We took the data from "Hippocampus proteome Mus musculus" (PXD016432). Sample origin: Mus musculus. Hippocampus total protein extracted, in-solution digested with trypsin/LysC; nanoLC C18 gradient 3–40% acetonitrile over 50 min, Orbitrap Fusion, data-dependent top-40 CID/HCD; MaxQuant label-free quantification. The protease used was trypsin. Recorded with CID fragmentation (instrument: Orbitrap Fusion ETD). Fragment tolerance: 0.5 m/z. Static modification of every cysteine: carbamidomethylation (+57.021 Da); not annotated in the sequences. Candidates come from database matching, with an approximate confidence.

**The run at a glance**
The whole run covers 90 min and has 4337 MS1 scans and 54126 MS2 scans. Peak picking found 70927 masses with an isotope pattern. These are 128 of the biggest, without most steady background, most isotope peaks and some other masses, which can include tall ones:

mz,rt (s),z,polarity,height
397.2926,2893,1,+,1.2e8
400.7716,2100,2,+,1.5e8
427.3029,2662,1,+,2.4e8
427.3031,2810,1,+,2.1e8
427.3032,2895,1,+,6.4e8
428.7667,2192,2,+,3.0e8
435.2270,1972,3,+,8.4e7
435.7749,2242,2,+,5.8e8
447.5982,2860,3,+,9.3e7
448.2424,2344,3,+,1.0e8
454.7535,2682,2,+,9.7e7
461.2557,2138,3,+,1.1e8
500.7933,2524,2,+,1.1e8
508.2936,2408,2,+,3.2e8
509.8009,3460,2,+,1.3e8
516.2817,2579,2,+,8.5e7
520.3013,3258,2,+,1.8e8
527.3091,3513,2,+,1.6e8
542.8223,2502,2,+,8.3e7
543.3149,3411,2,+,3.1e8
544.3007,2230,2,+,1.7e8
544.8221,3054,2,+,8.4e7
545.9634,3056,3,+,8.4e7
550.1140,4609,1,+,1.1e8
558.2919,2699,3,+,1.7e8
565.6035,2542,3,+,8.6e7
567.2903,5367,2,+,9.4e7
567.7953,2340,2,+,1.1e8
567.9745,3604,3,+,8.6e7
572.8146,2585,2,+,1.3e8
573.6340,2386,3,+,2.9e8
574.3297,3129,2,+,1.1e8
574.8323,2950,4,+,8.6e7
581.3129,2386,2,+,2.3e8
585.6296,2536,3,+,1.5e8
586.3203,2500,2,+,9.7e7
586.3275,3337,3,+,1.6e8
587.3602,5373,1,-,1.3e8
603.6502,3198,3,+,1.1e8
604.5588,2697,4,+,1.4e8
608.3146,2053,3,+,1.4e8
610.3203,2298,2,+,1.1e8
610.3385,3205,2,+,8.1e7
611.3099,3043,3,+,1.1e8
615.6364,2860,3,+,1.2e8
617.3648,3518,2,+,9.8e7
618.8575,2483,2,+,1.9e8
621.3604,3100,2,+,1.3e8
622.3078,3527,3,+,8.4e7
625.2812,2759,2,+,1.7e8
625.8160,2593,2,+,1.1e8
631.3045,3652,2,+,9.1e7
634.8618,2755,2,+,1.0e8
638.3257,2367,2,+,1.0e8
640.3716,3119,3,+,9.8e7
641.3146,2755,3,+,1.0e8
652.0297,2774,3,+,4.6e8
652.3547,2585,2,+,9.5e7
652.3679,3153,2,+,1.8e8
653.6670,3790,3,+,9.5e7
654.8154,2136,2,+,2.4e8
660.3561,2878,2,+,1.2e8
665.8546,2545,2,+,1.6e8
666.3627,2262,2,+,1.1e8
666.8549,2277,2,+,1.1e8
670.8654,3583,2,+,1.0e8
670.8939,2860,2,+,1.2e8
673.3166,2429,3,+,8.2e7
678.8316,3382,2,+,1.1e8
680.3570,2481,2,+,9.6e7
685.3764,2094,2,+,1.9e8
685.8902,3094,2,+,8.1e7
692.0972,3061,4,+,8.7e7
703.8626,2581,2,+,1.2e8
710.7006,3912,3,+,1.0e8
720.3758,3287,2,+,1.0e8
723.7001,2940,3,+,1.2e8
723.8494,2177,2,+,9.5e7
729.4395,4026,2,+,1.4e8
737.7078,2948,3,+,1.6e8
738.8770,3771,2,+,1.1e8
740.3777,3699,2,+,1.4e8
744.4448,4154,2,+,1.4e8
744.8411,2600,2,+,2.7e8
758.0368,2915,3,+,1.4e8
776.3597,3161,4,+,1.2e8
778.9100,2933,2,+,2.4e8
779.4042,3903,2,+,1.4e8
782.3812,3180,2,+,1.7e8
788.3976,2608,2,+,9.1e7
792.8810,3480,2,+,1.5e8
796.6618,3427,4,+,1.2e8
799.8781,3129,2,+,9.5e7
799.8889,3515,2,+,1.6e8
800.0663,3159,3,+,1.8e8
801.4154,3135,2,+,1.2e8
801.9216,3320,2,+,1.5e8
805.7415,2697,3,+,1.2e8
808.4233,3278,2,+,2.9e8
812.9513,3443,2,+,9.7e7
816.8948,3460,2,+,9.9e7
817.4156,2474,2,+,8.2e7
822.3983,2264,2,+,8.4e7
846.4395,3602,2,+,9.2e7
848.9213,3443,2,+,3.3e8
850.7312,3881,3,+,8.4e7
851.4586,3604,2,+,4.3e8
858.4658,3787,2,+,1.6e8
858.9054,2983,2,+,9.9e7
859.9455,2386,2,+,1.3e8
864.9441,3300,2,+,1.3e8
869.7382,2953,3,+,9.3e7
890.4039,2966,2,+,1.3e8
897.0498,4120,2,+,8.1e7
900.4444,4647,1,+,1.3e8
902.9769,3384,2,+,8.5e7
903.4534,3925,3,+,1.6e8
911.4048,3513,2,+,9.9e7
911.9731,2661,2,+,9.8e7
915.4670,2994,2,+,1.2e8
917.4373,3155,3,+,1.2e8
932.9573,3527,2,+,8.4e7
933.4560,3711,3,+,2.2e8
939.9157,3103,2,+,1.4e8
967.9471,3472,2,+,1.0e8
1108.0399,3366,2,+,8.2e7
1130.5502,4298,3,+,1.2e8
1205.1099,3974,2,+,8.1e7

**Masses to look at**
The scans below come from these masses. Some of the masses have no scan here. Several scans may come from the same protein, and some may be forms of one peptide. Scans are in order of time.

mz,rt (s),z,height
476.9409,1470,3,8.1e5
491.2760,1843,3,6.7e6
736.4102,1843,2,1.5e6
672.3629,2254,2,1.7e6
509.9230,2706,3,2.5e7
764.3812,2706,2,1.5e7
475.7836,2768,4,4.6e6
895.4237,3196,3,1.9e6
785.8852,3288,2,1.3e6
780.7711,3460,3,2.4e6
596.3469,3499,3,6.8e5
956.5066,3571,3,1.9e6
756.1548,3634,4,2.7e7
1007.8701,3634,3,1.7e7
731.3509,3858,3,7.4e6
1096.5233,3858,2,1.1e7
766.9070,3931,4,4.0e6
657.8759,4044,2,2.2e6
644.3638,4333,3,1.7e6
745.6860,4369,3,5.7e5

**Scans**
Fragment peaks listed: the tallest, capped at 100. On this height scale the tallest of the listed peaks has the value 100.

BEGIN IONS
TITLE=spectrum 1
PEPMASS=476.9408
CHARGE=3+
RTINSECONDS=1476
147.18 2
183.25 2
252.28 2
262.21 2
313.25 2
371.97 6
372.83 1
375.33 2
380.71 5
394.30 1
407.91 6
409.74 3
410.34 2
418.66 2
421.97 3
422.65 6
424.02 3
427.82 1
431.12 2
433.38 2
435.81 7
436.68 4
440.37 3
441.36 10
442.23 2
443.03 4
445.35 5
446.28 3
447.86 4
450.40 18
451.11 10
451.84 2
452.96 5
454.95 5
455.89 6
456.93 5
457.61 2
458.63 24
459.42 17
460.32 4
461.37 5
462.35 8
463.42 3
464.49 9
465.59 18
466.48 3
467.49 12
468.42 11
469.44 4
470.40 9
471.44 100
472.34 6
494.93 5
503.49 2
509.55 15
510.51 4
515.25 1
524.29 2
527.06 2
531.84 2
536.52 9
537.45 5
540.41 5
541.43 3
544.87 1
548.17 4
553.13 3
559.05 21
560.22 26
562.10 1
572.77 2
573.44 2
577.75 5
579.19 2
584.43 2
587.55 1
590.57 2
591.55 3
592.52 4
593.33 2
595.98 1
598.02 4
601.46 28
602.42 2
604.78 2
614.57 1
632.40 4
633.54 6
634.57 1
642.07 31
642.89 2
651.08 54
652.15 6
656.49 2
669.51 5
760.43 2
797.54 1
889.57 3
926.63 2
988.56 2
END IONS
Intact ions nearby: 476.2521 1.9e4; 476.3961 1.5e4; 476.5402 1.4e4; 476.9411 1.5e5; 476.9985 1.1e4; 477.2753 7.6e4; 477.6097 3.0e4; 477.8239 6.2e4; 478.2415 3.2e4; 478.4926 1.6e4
Assignments:
| m/z | ion |
|---|---|
| 262.21 | y2 |
| 632.40 | y5 |
| 760.43 | y6 |
| 380.71 | y6^2 |
| 889.57 | y7 |
| 445.35 | y7^2 |
| 494.93 | y8^2 |
| 601.46 | y10^2 |
| 651.08 | y11^2 |
| 441.36 | b4 |
| 540.41 | b5 |
| 669.51 | b6 |
| 926.63 | b8 |
| 642.07 | b11^2 |
| 442.23 | b4+i |
Candidate: KVNVVEQEKIDK
How sure: 99%
Not ruled out: none in contention
Source protein: Alpha-enolase (Eno1, P17182)

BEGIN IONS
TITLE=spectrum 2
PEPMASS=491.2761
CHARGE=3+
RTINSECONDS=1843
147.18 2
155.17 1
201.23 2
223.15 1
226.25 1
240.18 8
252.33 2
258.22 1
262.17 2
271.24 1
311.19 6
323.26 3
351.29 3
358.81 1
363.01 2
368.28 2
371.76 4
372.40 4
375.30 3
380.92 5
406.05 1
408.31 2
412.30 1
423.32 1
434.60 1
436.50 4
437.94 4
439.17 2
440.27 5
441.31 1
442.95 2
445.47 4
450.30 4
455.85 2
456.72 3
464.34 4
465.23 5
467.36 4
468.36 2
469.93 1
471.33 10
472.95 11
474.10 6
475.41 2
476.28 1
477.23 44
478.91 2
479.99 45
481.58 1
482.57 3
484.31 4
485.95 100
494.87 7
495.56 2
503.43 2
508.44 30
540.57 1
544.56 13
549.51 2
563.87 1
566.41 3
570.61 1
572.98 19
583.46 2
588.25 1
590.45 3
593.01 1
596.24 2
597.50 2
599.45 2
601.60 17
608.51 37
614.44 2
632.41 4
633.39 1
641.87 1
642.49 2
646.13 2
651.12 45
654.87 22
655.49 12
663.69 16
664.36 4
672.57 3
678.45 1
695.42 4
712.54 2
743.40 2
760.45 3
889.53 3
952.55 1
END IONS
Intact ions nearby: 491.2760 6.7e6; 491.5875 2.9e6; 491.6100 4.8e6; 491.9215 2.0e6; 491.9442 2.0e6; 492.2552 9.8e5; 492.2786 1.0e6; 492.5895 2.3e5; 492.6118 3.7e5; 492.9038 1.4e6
Compared with scan 1, the neutral mass is about 43.01 Da heavier. Shared peaks include that scan's y5, y6, y6^2, y7, y7^2, y8^2, y10^2 and y11^2. Shifted by that mass, divided by the ion's charge: that scan's b4 to 484.31, b11^2 to 663.69.
Assignments:
| m/z | ion |
|---|---|
| 375.30 | y3 |
| 503.43 | y4 |
| 632.41 | y5 |
| 760.45 | y6 |
| 380.92 | y6^2 |
| 889.53 | y7 |
| 445.47 | y7^2 |
| 494.87 | y8^2 |
| 544.56 | y9^2 |
| 601.60 | y10^2 |
| 651.12 | y11^2 |
| 484.31 | b4 |
| 663.69 | b11^2 |
| 614.44 | y5-H2O |
| 566.41 | b5-NH3 |
| 633.39 | y5+i |
Candidate: [Carbamyl]-KVNVVEQEKIDK
How sure: 85%
Not ruled out: none in contention
Source protein: Alpha-enolase (Eno1, P17182)

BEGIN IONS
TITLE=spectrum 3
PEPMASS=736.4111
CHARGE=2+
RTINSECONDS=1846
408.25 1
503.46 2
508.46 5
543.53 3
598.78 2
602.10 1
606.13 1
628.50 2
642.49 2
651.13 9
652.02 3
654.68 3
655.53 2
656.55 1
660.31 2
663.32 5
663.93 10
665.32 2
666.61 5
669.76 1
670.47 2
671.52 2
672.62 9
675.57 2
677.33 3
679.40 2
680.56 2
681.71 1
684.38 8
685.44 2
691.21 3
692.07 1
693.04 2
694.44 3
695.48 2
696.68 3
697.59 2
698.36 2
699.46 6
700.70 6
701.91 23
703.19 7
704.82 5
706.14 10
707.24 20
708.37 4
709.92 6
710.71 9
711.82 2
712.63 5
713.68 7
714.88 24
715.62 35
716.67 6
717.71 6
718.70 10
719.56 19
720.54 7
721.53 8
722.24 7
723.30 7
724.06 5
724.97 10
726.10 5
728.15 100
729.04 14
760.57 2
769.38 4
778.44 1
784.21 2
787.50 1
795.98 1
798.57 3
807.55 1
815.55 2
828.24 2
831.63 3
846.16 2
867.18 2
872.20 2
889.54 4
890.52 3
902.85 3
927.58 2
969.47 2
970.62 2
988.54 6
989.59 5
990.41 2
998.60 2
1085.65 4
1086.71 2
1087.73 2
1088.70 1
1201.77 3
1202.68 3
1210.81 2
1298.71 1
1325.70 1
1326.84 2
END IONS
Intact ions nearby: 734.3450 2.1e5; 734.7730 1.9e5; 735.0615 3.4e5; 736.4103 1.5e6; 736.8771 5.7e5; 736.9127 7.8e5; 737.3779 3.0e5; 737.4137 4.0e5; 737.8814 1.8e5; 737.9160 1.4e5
Assignments:
| m/z | ion |
|---|---|
| 503.46 | y4 |
| 889.54 | y7 |
| 988.54 | y8 |
| 1201.77 | y10 |
| 651.13 | y11^2 |
| 969.47 | b8 |
| 694.44 | b6-H2O |
| 684.38 | a6 |
Candidate: K[Carbamyl]VNVVEQEKIDK
How sure: 50%
Not ruled out: [Carbamyl]-KVNVVEQEKIDK (15%)
These differ only in where the modification sits.
Source protein: Alpha-enolase (Eno1, P17182), if the peptide is right

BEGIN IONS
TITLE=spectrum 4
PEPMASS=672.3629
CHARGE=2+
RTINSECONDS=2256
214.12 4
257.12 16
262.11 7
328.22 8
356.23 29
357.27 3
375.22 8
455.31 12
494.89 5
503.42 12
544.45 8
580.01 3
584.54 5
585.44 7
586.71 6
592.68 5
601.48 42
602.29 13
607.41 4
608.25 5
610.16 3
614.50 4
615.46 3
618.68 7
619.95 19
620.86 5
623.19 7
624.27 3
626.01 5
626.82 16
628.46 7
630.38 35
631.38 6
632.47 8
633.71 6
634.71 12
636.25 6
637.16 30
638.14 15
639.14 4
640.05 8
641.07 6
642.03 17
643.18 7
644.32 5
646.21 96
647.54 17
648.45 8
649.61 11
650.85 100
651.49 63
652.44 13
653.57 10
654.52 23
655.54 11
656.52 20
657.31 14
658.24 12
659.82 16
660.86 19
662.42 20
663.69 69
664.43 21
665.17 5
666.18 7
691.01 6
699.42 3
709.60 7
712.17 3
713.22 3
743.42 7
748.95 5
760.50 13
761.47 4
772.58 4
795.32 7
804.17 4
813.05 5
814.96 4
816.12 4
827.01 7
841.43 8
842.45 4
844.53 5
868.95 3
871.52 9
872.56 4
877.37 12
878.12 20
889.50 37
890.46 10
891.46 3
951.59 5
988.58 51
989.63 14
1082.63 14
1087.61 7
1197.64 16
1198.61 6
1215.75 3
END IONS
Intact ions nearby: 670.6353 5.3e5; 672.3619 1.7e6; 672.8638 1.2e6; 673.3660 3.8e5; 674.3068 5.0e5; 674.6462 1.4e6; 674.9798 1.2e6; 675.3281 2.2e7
Against scan 2, this peptide measures about 128.10 Da lighter. The peaks in common include that scan's y3, y4, y5, y6, y7 and y10^2. Shifted by that mass: that scan's b4 to 356.23 (b3 here).
Assignments:
| m/z | ion |
|---|---|
| 262.11 | y2 |
| 375.22 | y3 |
| 503.42 | y4 |
| 632.47 | y5 |
| 760.50 | y6 |
| 889.50 | y7 |
| 988.58 | y8 |
| 1087.61 | y9 |
| 601.48 | y10^2 |
| 257.12 | b2 |
| 356.23 | b3 |
| 455.31 | b4 |
| 841.43 | b7 |
| 1082.63 | b9 |
| 1197.64 | b10 |
| 743.42 | y6-NH3 |
| 871.52 | y7-H2O |
| 951.59 | b8-H2O |
| 328.22 | a3 |
| 663.69 | prec-H2O^2 |
| 761.47 | y6+i |
| 842.45 | b7+i |
| 890.46 | y7+i |
| 989.63 | y8+i |
| 1198.61 | b10+i |
Candidate: [Carbamyl]-VNVVEQEKIDK
How sure: 80%
Not ruled out: none in contention
Source protein: Alpha-enolase (Eno1, P17182), if the peptide is right

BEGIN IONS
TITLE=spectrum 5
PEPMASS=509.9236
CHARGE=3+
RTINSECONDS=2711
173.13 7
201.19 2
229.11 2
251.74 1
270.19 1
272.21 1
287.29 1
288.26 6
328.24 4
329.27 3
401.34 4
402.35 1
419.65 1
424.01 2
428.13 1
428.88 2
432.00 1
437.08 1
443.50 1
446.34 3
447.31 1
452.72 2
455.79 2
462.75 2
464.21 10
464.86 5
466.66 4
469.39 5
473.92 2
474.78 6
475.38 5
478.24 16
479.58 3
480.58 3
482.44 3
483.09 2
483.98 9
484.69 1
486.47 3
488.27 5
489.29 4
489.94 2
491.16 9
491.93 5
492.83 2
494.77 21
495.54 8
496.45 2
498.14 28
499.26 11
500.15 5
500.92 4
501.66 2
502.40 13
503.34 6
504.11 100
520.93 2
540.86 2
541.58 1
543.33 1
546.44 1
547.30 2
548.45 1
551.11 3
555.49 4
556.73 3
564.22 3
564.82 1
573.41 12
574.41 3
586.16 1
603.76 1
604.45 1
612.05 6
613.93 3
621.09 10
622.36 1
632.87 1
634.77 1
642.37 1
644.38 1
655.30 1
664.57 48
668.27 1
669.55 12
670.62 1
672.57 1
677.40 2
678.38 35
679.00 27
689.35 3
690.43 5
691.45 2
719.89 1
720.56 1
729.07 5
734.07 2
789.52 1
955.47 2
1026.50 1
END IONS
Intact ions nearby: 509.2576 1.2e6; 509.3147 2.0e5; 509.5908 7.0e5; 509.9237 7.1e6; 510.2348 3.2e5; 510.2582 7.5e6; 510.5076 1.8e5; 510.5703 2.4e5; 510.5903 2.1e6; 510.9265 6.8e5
Assignments:
| m/z | ion |
|---|---|
| 401.34 | y3 |
| 201.19 | y3^2 |
| 502.40 | y4 |
| 573.41 | y5 |
| 491.16 | y9^2 |
| 540.86 | y10^2 |
| 678.38 | y12^2 |
| 729.07 | y13^2 |
| 173.13 | b2 |
| 428.88 | b8^2 |
| 955.47 | b9 |
| 478.24 | b9^2 |
| 669.55 | y12-H2O^2 |
| 621.09 | y11^2 or b12^2 |
| 504.11 | prec-H2O^3 |
| 402.35 | y3+i |
| 503.34 | y4+i |
| 574.41 | y5+i |
Candidate: ATDCVGHDVATLLR
How sure: 99%
Not ruled out: none in contention
Source protein: Hexokinase-1 (Hk1, P17710)

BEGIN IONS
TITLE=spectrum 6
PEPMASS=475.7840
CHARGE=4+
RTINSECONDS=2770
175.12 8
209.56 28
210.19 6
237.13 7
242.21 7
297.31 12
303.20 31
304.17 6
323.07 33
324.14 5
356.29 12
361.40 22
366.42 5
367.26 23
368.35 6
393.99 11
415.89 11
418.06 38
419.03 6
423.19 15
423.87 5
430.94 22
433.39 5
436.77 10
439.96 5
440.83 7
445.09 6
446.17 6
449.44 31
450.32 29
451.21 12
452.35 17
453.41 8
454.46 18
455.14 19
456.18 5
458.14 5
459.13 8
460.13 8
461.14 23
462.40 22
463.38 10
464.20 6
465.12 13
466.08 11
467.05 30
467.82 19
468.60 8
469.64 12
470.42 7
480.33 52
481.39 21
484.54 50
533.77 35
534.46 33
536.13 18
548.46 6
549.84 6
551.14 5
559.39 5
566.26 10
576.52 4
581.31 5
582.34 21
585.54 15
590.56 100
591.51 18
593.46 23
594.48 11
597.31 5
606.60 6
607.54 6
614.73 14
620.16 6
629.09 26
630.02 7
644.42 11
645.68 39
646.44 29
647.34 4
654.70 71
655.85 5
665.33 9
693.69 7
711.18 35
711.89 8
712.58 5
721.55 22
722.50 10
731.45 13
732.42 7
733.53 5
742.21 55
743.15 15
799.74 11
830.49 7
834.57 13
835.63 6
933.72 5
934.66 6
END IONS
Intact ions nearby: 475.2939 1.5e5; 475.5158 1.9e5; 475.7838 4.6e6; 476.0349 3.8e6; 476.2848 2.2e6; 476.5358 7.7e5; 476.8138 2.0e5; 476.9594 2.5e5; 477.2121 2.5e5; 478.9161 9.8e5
Assignments:
| m/z | ion |
|---|---|
| 175.12 | y1 |
| 303.20 | y2 |
| 644.42 | y5 |
| 731.45 | y6 |
| 830.49 | y7 |
| 415.89 | y7^2 |
| 484.54 | y8^2 |
| 533.77 | y9^2 |
| 590.56 | y10^2 |
| 654.70 | y11^2 |
| 711.18 | y12^2 |
| 367.26 | b3 |
| 480.33 | b4 |
| 593.46 | b5 |
| 297.31 | b5^2 |
| 721.55 | b6 |
| 361.40 | b6^2 |
| 834.57 | b7 |
| 933.72 | b8 |
| 536.13 | b9^2 |
| 585.54 | b10^2 |
| 629.09 | b11^2 |
| 742.21 | b13^2 |
| 799.74 | b14^2 |
| 237.13 | b2-NH3 |
| 418.06 | b7^2 or y3 |
| 452.35 | a4 or b12^3 |
| 368.35 | b3+i |
| 481.39 | b4+i |
| 594.48 | b5+i |
| 722.50 | b6+i |
| 732.42 | y6+i |
| 835.63 | b7+i |
Candidate: RPLILQLVHVSPEDKR
How sure: 99%
Not ruled out: none in contention
Source protein: Dynamin-1-like protein (Dnm1l, Q8K1M6)

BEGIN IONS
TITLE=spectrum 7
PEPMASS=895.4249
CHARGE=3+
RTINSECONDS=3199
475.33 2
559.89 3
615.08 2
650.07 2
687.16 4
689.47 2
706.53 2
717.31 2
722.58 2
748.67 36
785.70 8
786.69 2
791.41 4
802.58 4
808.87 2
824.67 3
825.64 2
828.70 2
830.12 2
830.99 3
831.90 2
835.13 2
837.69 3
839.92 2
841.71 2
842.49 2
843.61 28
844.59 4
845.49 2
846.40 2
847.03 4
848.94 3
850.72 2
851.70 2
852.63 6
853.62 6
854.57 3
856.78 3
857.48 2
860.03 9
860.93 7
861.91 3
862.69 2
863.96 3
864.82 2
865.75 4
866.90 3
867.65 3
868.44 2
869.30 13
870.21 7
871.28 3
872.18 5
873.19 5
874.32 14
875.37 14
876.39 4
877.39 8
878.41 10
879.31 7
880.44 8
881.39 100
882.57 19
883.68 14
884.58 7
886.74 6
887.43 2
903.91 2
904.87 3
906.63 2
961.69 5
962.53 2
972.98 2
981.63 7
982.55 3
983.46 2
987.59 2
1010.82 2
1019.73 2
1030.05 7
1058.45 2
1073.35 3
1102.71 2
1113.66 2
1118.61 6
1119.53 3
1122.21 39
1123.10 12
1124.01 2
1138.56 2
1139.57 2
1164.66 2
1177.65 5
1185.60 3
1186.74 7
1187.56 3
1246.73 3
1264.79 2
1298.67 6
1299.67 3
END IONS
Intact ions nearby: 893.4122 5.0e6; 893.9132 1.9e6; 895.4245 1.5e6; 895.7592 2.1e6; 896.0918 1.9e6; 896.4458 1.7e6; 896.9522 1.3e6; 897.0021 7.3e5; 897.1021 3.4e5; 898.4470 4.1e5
Assignments:
| m/z | ion |
|---|---|
| 722.58 | y6 |
| 981.63 | y8 |
| 1118.61 | y9 |
| 1122.21 | y19^2 |
| 748.67 | y19^3 |
| 878.41 | b8 |
| 843.61 | b15-H2O^2 or y22^3 |
| 879.31 | b8+i |
| 982.55 | y8+i |
| 1119.53 | y9+i |
Candidate: [Carbamyl]-LGVEPSHDDCVSVQHVCTIVSFR
How sure: 80%
Not ruled out: none in contention
Source protein: Hexokinase-1 (Hk1, P17710), if the peptide is right

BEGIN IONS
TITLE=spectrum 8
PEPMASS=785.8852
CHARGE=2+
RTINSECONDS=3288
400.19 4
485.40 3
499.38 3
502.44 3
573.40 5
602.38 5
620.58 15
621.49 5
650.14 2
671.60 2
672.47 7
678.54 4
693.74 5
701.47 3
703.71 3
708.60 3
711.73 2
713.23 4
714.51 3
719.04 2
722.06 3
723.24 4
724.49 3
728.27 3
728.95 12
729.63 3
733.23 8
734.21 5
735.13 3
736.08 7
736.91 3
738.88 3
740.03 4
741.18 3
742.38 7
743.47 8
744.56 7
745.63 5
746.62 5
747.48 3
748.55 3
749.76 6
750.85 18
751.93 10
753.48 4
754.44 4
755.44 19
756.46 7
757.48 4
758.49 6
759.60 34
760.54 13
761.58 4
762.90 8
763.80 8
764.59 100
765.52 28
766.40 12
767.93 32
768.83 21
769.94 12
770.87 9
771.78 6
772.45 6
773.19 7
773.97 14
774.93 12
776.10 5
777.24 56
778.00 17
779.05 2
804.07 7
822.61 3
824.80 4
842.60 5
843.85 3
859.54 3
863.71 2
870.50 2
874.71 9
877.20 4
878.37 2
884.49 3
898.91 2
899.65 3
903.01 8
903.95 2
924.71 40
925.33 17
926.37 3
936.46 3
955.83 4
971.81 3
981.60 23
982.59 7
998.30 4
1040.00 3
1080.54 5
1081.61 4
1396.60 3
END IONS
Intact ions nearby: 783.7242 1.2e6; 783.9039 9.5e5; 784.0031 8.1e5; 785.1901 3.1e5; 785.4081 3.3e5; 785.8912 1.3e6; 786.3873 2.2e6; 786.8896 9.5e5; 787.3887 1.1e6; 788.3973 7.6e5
Against scan 5, the neutral mass is about 43.01 Da heavier. The peaks in common include that scan's y4, y5 and y13^2. Shifted by that mass: scan 5's b9 to 998.30.
Assignments:
| m/z | ion |
|---|---|
| 502.44 | y4 |
| 573.40 | y5 |
| 672.47 | y6 |
| 924.71 | y8 |
| 981.60 | y9 |
| 1080.54 | y10 |
| 728.95 | y13^2 |
| 998.30 | b9 |
| 1396.60 | b13 |
| 777.24 | prec-H2O^2 |
| 982.59 | y9+i |
| 1081.61 | y10+i |
Candidate: [Carbamyl]-ATDCVGHDVATLLR
How sure: 80%
Not ruled out: none in contention
Source protein: Hexokinase-1 (Hk1, P17710), if the peptide is right

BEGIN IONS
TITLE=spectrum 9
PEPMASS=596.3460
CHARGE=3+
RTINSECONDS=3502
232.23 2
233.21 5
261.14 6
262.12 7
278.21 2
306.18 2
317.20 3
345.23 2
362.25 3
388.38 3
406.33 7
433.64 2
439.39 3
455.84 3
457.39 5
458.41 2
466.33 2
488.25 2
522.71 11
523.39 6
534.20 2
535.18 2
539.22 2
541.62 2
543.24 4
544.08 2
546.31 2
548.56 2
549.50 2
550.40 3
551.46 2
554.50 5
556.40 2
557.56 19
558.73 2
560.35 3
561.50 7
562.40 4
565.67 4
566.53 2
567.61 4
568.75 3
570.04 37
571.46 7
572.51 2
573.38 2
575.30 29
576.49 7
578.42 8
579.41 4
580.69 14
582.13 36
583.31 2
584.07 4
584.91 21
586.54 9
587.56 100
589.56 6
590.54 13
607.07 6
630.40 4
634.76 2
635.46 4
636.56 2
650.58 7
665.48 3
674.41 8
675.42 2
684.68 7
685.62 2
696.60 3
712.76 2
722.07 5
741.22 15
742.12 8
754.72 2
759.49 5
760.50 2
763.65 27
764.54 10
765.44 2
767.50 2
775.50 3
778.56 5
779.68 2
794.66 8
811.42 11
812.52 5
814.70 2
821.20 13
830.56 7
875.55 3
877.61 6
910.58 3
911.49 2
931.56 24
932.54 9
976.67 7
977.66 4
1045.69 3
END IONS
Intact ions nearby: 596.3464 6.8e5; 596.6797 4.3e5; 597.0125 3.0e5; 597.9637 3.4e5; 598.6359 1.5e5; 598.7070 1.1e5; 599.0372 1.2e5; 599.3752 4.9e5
Assignments:
| m/z | ion |
|---|---|
| 488.25 | y4 |
| 575.30 | y5 |
| 674.41 | y6 |
| 811.42 | y7 |
| 406.33 | y7^2 |
| 910.58 | y8 |
| 455.84 | y8^2 |
| 523.39 | b4 |
| 877.61 | b7 |
| 976.67 | b8 |
| 557.56 | b9^2 |
| 763.65 | b13^2 |
| 821.20 | b14^2 |
| 590.54 | prec-H2O^3 |
| 675.42 | y6+i |
| 812.52 | y7+i |
| 911.49 | y8+i |
| 977.66 | b8+i |
Candidate: [Carbamyl]-RPLILQLVHVSPEDK
How sure: 80%
Not ruled out: none in contention
Source protein: Dynamin-1-like protein (Dnm1l, Q8K1M6), if the peptide is right

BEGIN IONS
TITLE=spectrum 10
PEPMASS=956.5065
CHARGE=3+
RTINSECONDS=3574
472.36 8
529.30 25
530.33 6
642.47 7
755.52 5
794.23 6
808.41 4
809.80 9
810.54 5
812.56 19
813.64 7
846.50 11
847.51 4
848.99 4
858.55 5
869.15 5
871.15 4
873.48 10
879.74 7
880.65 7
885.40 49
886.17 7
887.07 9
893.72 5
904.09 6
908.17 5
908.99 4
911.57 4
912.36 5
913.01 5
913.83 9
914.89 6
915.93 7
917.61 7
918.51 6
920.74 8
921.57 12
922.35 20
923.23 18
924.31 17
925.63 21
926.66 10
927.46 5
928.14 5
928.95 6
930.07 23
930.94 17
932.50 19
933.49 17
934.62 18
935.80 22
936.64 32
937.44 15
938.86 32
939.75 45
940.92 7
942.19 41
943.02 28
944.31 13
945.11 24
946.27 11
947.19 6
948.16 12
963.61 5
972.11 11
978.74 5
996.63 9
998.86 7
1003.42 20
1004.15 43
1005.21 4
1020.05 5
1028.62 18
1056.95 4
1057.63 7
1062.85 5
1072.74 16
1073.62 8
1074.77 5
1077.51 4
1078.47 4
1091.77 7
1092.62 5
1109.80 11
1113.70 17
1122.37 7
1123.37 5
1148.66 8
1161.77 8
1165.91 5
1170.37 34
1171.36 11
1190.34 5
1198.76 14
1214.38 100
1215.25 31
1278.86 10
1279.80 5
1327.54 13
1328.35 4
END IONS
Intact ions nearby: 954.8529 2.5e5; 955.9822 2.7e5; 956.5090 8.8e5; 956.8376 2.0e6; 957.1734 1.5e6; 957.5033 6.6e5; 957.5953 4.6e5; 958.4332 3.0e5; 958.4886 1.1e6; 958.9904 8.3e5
Assignments:
| m/z | ion |
|---|---|
| 472.36 | y4 |
| 529.30 | y5 |
| 642.47 | y6 |
| 755.52 | y7 |
| 812.56 | y8 |
| 925.63 | y9 |
| 996.63 | y10 |
| 1109.80 | y11 |
| 810.54 | y17^2 |
| 1004.15 | y20^2 |
| 1072.74 | y21^2 |
| 1122.37 | y22^2 |
| 1165.91 | y23^2 |
| 1214.38 | y24^2 |
| 1278.86 | y25^2 |
| 885.40 | y26^3 |
| 936.64 | b18^2 |
| 972.11 | b19^2 |
| 1028.62 | b20^2 |
| 1170.37 | b23^2 |
| 1198.76 | b24^2 |
| 1091.77 | y11-H2O |
| 1003.42 | b9-H2O |
| 1327.54 | y26^2 or b12-H2O |
| 530.33 | y5+i |
| 813.64 | y8+i |
| 926.66 | y9+i |
Candidate: [Carbamyl]-GNPEPSVHCARPEGGAVLALGLLGPVTR
How sure: 75%
Not ruled out: none in contention
Source protein: Intercellular adhesion molecule 5 (Icam5, Q60625), if the peptide is right

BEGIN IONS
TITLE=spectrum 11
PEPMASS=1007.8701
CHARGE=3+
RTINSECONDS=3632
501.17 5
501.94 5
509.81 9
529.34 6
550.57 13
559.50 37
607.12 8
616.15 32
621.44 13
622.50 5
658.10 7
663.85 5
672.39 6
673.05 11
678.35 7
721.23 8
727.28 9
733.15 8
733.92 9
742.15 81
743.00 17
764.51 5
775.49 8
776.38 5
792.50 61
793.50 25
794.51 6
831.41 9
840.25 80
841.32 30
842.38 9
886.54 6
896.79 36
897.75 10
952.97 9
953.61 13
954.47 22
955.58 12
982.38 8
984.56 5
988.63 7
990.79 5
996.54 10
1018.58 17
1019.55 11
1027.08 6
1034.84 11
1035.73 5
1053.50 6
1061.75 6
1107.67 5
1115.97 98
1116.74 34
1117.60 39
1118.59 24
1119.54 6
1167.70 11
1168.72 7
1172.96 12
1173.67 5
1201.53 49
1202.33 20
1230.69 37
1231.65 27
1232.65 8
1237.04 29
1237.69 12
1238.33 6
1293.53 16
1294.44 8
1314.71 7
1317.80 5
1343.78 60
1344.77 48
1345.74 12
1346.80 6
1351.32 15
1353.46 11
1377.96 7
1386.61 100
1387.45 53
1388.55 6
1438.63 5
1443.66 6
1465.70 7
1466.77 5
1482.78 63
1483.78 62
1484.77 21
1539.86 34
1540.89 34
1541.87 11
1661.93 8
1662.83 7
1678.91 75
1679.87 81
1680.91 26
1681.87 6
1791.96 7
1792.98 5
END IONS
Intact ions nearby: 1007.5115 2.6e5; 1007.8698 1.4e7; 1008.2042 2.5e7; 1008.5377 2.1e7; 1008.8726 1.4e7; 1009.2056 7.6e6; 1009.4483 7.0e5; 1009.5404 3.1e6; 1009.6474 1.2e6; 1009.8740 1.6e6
Assignments:
| m/z | ion |
|---|---|
| 727.28 | y8 |
| 954.47 | y10 |
| 1053.50 | y11 |
| 1167.70 | y12 |
| 1314.71 | y13 |
| 1482.78 | y15 |
| 742.15 | y15^2 |
| 1678.91 | y17 |
| 840.25 | y17^2 |
| 1791.96 | y18 |
| 896.79 | y18^2 |
| 952.97 | y19^2 |
| 1115.97 | y22^2 |
| 1172.96 | y23^2 |
| 1201.53 | y24^2 |
| 1237.04 | y25^2 |
| 1293.53 | y26^2 |
| 1386.61 | y28^2 |
| 621.44 | b6 |
| 678.35 | b7 |
| 792.50 | b8 |
| 1018.58 | b10 |
| 509.81 | b10^2 |
| 1117.60 | b11 |
| 559.50 | b11^2 |
| 1230.69 | b12 |
| 616.15 | b12^2 |
| 1343.78 | b13 |
| 672.39 | b13^2 |
| 1539.86 | b15 |
| 1034.84 | b20^2 |
| 1465.70 | y15-NH3 |
| 775.49 | b8-NH3 |
| 622.50 | b6+i |
| 776.38 | b8-NH3+i |
| 793.50 | b8+i |
| 955.58 | y10+i |
| 1019.55 | b10+i |
| 1118.59 | b11+i |
| 1168.72 | y12+i |
| 1231.65 | b12+i |
| 1344.77 | b13+i |
| 1466.77 | y15-NH3+i |
| 1483.78 | y15+i |
| 1540.89 | b15+i |
| 1679.87 | y17+i |
| 1792.98 | y18+i |
Candidate: HIADLAGNPEVILPVPAFNVINGGSHAGNK
How sure: 99%
Not ruled out: none in contention
Source protein: Alpha-enolase (Eno1, P17182)

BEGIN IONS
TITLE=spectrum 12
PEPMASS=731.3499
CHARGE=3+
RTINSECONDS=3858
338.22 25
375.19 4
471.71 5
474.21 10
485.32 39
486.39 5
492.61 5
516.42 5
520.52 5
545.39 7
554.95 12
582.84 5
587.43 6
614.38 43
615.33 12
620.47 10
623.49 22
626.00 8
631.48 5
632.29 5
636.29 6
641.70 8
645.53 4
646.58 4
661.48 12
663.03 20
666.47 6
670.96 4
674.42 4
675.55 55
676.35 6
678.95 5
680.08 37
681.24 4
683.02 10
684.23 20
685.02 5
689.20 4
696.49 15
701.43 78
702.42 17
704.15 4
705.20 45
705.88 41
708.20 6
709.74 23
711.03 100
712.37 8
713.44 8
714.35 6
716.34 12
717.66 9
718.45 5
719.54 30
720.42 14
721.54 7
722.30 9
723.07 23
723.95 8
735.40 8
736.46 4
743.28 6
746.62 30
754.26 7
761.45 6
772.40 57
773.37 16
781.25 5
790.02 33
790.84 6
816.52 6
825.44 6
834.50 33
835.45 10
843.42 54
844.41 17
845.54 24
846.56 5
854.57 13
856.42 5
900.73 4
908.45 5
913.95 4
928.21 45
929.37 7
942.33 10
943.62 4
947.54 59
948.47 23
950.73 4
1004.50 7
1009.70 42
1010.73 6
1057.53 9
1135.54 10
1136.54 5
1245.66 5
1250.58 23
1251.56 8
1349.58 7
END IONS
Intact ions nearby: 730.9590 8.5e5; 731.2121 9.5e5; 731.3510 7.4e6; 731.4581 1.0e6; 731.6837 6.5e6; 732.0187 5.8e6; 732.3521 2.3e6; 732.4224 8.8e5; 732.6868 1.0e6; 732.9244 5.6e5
Assignments:
| m/z | ion |
|---|---|
| 338.22 | y2 |
| 485.32 | y3 |
| 614.38 | y4 |
| 701.43 | y5 |
| 772.40 | y6 |
| 843.42 | y7 |
| 1057.53 | y9 |
| 1245.66 | y11 |
| 623.49 | y11^2 |
| 680.08 | y12^2 |
| 900.73 | y16^2 |
| 636.29 | b6 |
| 735.40 | b7 |
| 834.50 | b8 |
| 947.54 | b9 |
| 1004.50 | b10 |
| 1135.54 | b11 |
| 1250.58 | b12 |
| 675.55 | b13^2 |
| 711.03 | b14^2 |
| 746.62 | b15^2 |
| 790.02 | b16^2 |
| 854.57 | b17^2 |
| 928.21 | b18^2 |
| 1009.70 | b19^2 |
| 825.44 | y7-H2O |
| 375.19 | b4-H2O |
| 816.52 | b8-H2O |
| 845.54 | b17-H2O^2 |
| 486.39 | y3+i |
| 615.33 | y4+i |
| 702.42 | y5+i |
| 736.46 | b7+i |
| 773.37 | y6+i |
| 835.45 | b8+i |
| 844.41 | y7+i |
| 948.47 | b9+i |
| 1136.54 | b11+i |
| 1251.56 | b12+i |
Candidate: AGYTDQVVIGMDVAASEFYR
How sure: 99%
Not ruled out: none in contention
Source protein: Alpha-enolase (Eno1, P17182)

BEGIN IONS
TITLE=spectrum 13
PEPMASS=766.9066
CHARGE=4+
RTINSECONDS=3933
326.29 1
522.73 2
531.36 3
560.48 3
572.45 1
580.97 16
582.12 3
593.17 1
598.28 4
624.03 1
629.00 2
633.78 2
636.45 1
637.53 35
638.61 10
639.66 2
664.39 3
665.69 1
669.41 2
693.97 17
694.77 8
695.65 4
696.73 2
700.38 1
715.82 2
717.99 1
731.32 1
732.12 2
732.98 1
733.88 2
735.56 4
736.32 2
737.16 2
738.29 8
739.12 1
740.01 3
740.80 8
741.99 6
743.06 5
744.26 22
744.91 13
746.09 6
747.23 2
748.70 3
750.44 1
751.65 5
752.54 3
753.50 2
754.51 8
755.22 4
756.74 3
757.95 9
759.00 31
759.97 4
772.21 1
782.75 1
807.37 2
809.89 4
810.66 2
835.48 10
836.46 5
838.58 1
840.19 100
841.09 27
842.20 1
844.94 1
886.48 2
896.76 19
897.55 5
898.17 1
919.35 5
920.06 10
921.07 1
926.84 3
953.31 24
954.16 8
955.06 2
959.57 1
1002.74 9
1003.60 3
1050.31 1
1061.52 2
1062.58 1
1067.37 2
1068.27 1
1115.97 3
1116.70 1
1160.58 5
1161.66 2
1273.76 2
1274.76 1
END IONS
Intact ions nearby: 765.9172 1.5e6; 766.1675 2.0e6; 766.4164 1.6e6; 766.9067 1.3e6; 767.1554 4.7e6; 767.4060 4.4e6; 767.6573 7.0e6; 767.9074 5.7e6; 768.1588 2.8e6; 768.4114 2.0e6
Assignments:
| m/z | ion |
|---|---|
| 896.76 | y18^2 |
| 953.31 | y19^2 |
| 1002.74 | y20^2 |
| 744.26 | y22^3 |
| 664.39 | b6 |
| 835.48 | b8 |
| 1061.52 | b10 |
| 531.36 | b10^2 |
| 580.97 | b11^2 |
| 637.53 | b12^2 |
| 693.97 | b13^2 |
| 738.29 | y22-H2O^3 or y22-NH3^3 |
| 840.19 | y17^2 or b16^2 |
| 836.46 | b8+i |
| 1062.58 | b10+i |
Candidate: [Carbamyl]-HIADLAGNPEVILPVPAFNVINGGSHAGNK
How sure: 30%
Not ruled out: none in contention
Source protein: Alpha-enolase (Eno1, P17182), if the peptide is right

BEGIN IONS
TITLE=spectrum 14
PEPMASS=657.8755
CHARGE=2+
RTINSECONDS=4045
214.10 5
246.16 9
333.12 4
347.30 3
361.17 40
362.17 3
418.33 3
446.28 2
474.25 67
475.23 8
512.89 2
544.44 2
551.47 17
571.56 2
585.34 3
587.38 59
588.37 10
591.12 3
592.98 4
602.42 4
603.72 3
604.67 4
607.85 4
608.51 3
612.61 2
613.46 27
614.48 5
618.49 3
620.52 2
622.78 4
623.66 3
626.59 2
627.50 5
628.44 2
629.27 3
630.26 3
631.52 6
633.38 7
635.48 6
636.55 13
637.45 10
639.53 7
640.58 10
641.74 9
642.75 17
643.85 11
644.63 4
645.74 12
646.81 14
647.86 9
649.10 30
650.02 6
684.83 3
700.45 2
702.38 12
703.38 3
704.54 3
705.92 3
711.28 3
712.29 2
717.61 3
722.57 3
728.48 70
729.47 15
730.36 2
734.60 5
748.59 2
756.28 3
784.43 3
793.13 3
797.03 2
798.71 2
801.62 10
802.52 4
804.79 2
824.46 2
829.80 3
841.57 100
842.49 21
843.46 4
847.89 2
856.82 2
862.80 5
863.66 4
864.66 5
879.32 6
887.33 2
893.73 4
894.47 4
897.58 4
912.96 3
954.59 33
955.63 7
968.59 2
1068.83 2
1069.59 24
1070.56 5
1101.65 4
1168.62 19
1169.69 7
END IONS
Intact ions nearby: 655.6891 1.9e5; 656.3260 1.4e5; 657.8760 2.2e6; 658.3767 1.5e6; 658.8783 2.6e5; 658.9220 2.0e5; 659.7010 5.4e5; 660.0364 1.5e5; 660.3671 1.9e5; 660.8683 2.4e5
Assignments:
| m/z | ion |
|---|---|
| 246.16 | y2 |
| 613.46 | y6 |
| 728.48 | y7 |
| 841.57 | y8 |
| 954.59 | y9 |
| 1101.65 | y10 |
| 551.47 | y10^2 |
| 214.10 | b2 |
| 361.17 | b3 |
| 474.25 | b4 |
| 587.38 | b5 |
| 702.38 | b6 |
| 1069.59 | b10 |
| 1168.62 | b11 |
| 824.46 | y8-NH3 |
| 333.12 | a3 |
| 446.28 | a4 |
| 649.10 | prec-H2O^2 |
| 362.17 | b3+i |
| 475.23 | b4+i |
| 588.37 | b5+i |
| 614.48 | y6+i |
| 703.38 | b6+i |
| 729.47 | y7+i |
| 842.49 | y8+i |
| 955.63 | y9+i |
| 1070.56 | b10+i |
| 1169.69 | b11+i |
Candidate: [Carbamyl]-GLFIIDPNGVVK
How sure: 90%
Not ruled out: none in contention
Source protein: Thioredoxin-dependent peroxide reductase, mitochondrial (Prdx3, P20108)

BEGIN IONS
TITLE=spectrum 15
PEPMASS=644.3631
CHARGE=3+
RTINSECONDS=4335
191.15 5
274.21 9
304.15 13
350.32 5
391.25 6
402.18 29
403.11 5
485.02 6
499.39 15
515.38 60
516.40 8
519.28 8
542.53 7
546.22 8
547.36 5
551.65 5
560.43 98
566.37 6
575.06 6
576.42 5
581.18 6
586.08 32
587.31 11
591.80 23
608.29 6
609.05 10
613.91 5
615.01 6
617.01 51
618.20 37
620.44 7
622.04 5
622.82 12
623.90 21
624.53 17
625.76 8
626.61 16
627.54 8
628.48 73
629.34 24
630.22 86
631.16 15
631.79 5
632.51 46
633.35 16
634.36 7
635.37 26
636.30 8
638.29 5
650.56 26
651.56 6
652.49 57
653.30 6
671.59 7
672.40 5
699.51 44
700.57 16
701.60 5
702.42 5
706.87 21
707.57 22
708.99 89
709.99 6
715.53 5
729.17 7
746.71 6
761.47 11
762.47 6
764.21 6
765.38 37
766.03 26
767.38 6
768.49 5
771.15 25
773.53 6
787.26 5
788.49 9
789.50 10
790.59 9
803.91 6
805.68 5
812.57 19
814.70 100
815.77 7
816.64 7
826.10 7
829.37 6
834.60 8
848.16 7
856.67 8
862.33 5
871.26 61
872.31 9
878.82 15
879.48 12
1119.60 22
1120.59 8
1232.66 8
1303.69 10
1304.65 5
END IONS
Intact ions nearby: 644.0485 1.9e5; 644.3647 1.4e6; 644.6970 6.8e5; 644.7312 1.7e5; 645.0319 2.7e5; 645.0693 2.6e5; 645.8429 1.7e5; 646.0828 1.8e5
Assignments:
| m/z | ion |
|---|---|
| 274.21 | y2 |
| 402.18 | y3 |
| 515.38 | y4 |
| 628.48 | y5 |
| 699.51 | y6 |
| 350.32 | y6^2 |
| 812.57 | y7 |
| 485.02 | y8^2 |
| 542.53 | y9^2 |
| 586.08 | y10^2 |
| 650.56 | y11^2 |
| 706.87 | y12^2 |
| 771.15 | y13^2 |
| 814.70 | y14^2 |
| 871.26 | y15^2 |
| 191.15 | b1 |
| 304.15 | b2 |
| 391.25 | b3 |
| 519.28 | b4 |
| 632.51 | b5 |
| 761.47 | b6 |
| 1119.60 | b9 |
| 560.43 | b9^2 |
| 1232.66 | b10 |
| 617.01 | b10^2 |
| 1303.69 | b11 |
| 652.49 | b11^2 |
| 708.99 | b12^2 |
| 765.38 | b13^2 |
| 879.48 | b15^2 |
| 403.11 | y3+i |
| 516.40 | y4+i |
| 629.34 | y5+i |
| 633.35 | b5+i |
| 700.57 | y6+i |
| 762.47 | b6+i |
| 1120.59 | b9+i |
| 1304.65 | b11+i |
Candidate: [Carbamyl]-FLSQIESDRLALLQVR
How sure: 85%
Not ruled out: none in contention
Source protein: Hexokinase-1 (Hk1, P17710) (or a close relative)

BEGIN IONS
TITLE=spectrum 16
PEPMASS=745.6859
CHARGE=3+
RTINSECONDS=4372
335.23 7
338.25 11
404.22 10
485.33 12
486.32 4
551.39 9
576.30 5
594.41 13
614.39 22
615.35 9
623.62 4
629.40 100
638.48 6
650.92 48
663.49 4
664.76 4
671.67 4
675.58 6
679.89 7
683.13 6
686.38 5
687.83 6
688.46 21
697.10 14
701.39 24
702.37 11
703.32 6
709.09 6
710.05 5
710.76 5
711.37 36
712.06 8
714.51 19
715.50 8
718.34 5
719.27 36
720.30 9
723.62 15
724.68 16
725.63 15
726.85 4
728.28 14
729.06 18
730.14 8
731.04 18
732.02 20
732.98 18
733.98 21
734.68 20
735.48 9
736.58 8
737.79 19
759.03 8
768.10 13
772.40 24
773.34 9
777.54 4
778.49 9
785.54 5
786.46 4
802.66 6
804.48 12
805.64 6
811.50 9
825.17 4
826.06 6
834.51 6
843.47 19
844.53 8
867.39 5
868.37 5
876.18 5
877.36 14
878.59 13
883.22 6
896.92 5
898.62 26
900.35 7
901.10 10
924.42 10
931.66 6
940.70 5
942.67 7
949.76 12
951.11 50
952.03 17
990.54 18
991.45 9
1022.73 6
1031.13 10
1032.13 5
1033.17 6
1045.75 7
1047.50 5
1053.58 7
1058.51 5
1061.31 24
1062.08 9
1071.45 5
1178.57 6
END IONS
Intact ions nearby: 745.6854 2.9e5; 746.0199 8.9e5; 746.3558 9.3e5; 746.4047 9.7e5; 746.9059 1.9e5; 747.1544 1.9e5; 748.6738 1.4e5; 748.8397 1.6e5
Against scan 12, this peptide measures about 43.01 Da heavier. The peaks in common include scan 12's y2, y3, y4, y5, y6, y7 and y12^2. Shifted by that mass, divided by the ion's charge: that scan's b8 to 877.36, b9 to 990.54, b10 to 1047.50, b11 to 1178.57, b13^2 to 697.10.
Assignments:
| m/z | ion |
|---|---|
| 338.25 | y2 |
| 485.33 | y3 |
| 614.39 | y4 |
| 701.39 | y5 |
| 772.40 | y6 |
| 843.47 | y7 |
| 679.89 | y12^2 |
| 951.11 | y17^2 |
| 1061.31 | y19^2 |
| 335.23 | b3 |
| 551.39 | b5 |
| 877.36 | b8 |
| 990.54 | b9 |
| 1047.50 | b10 |
| 1178.57 | b11 |
| 697.10 | b13^2 |
| 768.10 | b15^2 |
| 811.50 | b16^2 |
| 949.76 | b18^2 |
| 1031.13 | b19^2 |
| 723.62 | b14-H2O^2 |
| 486.32 | y3+i |
| 615.35 | y4+i |
| 702.37 | y5+i |
| 773.34 | y6+i |
| 844.53 | y7+i |
| 991.45 | b9+i |
Candidate: [Carbamyl]-AGYTDQVVIGMDVAASEFYR
How sure: 80%
Not ruled out: none in contention
Source protein: Alpha-enolase (Eno1, P17182), if the peptide is right

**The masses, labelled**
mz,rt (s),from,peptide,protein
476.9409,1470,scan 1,KVNVVEQEKIDK,Eno1
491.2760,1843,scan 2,[Carbamyl]-KVNVVEQEKIDK,Eno1
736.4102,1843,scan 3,K[Carbamyl]VNVVEQEKIDK (only a guess),"Eno1, if the peptide is right"
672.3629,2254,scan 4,[Carbamyl]-VNVVEQEKIDK (uncertain),"Eno1, if the peptide is right"
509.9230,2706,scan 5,ATDCVGHDVATLLR,Hk1
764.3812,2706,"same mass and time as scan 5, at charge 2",ATDCVGHDVATLLR,Hk1
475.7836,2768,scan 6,RPLILQLVHVSPEDKR,Dnm1l
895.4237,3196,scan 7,[Carbamyl]-LGVEPSHDDCVSVQHVCTIVSFR (uncertain),"Hk1, if the peptide is right"
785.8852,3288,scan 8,[Carbamyl]-ATDCVGHDVATLLR (uncertain),"Hk1, if the peptide is right"
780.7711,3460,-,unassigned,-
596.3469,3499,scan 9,[Carbamyl]-RPLILQLVHVSPEDK (uncertain),"Dnm1l, if the peptide is right"
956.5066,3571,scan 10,[Carbamyl]-GNPEPSVHCARPEGGAVLALGLLGPVTR (uncertain),"Icam5, if the peptide is right"
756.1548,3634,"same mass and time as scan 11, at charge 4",HIADLAGNPEVILPVPAFNVINGGSHAGNK,Eno1
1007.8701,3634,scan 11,HIADLAGNPEVILPVPAFNVINGGSHAGNK,Eno1
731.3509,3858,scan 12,AGYTDQVVIGMDVAASEFYR,Eno1
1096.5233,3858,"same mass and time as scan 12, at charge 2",AGYTDQVVIGMDVAASEFYR,Eno1
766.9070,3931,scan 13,[Carbamyl]-HIADLAGNPEVILPVPAFNVINGGSHAGNK (only a guess),"Eno1, if the peptide is right"
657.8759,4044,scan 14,[Carbamyl]-GLFIIDPNGVVK,Prdx3
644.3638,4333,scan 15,[Carbamyl]-FLSQIESDRLALLQVR,Hk1 (or a close relative)
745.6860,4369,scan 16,[Carbamyl]-AGYTDQVVIGMDVAASEFYR (uncertain),"Eno1, if the peptide is right"

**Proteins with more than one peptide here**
- Scans 1, 2, 11 and 12: 3 peptides of Alpha-enolase (Eno1, P17182). These scans cover residues 81-92, 133-162 and 234-253 of its 434 residues. Scans 3, 4, 13 and 16 may belong here too.
- Scans 5 and 15: 2 peptides of Hexokinase-1 (Hk1, P17710). These scans cover residues 681-694 and 842-857 of its 974 residues. 1 of the peptides could also come from a close relative. Scans 7 and 8 may belong here too.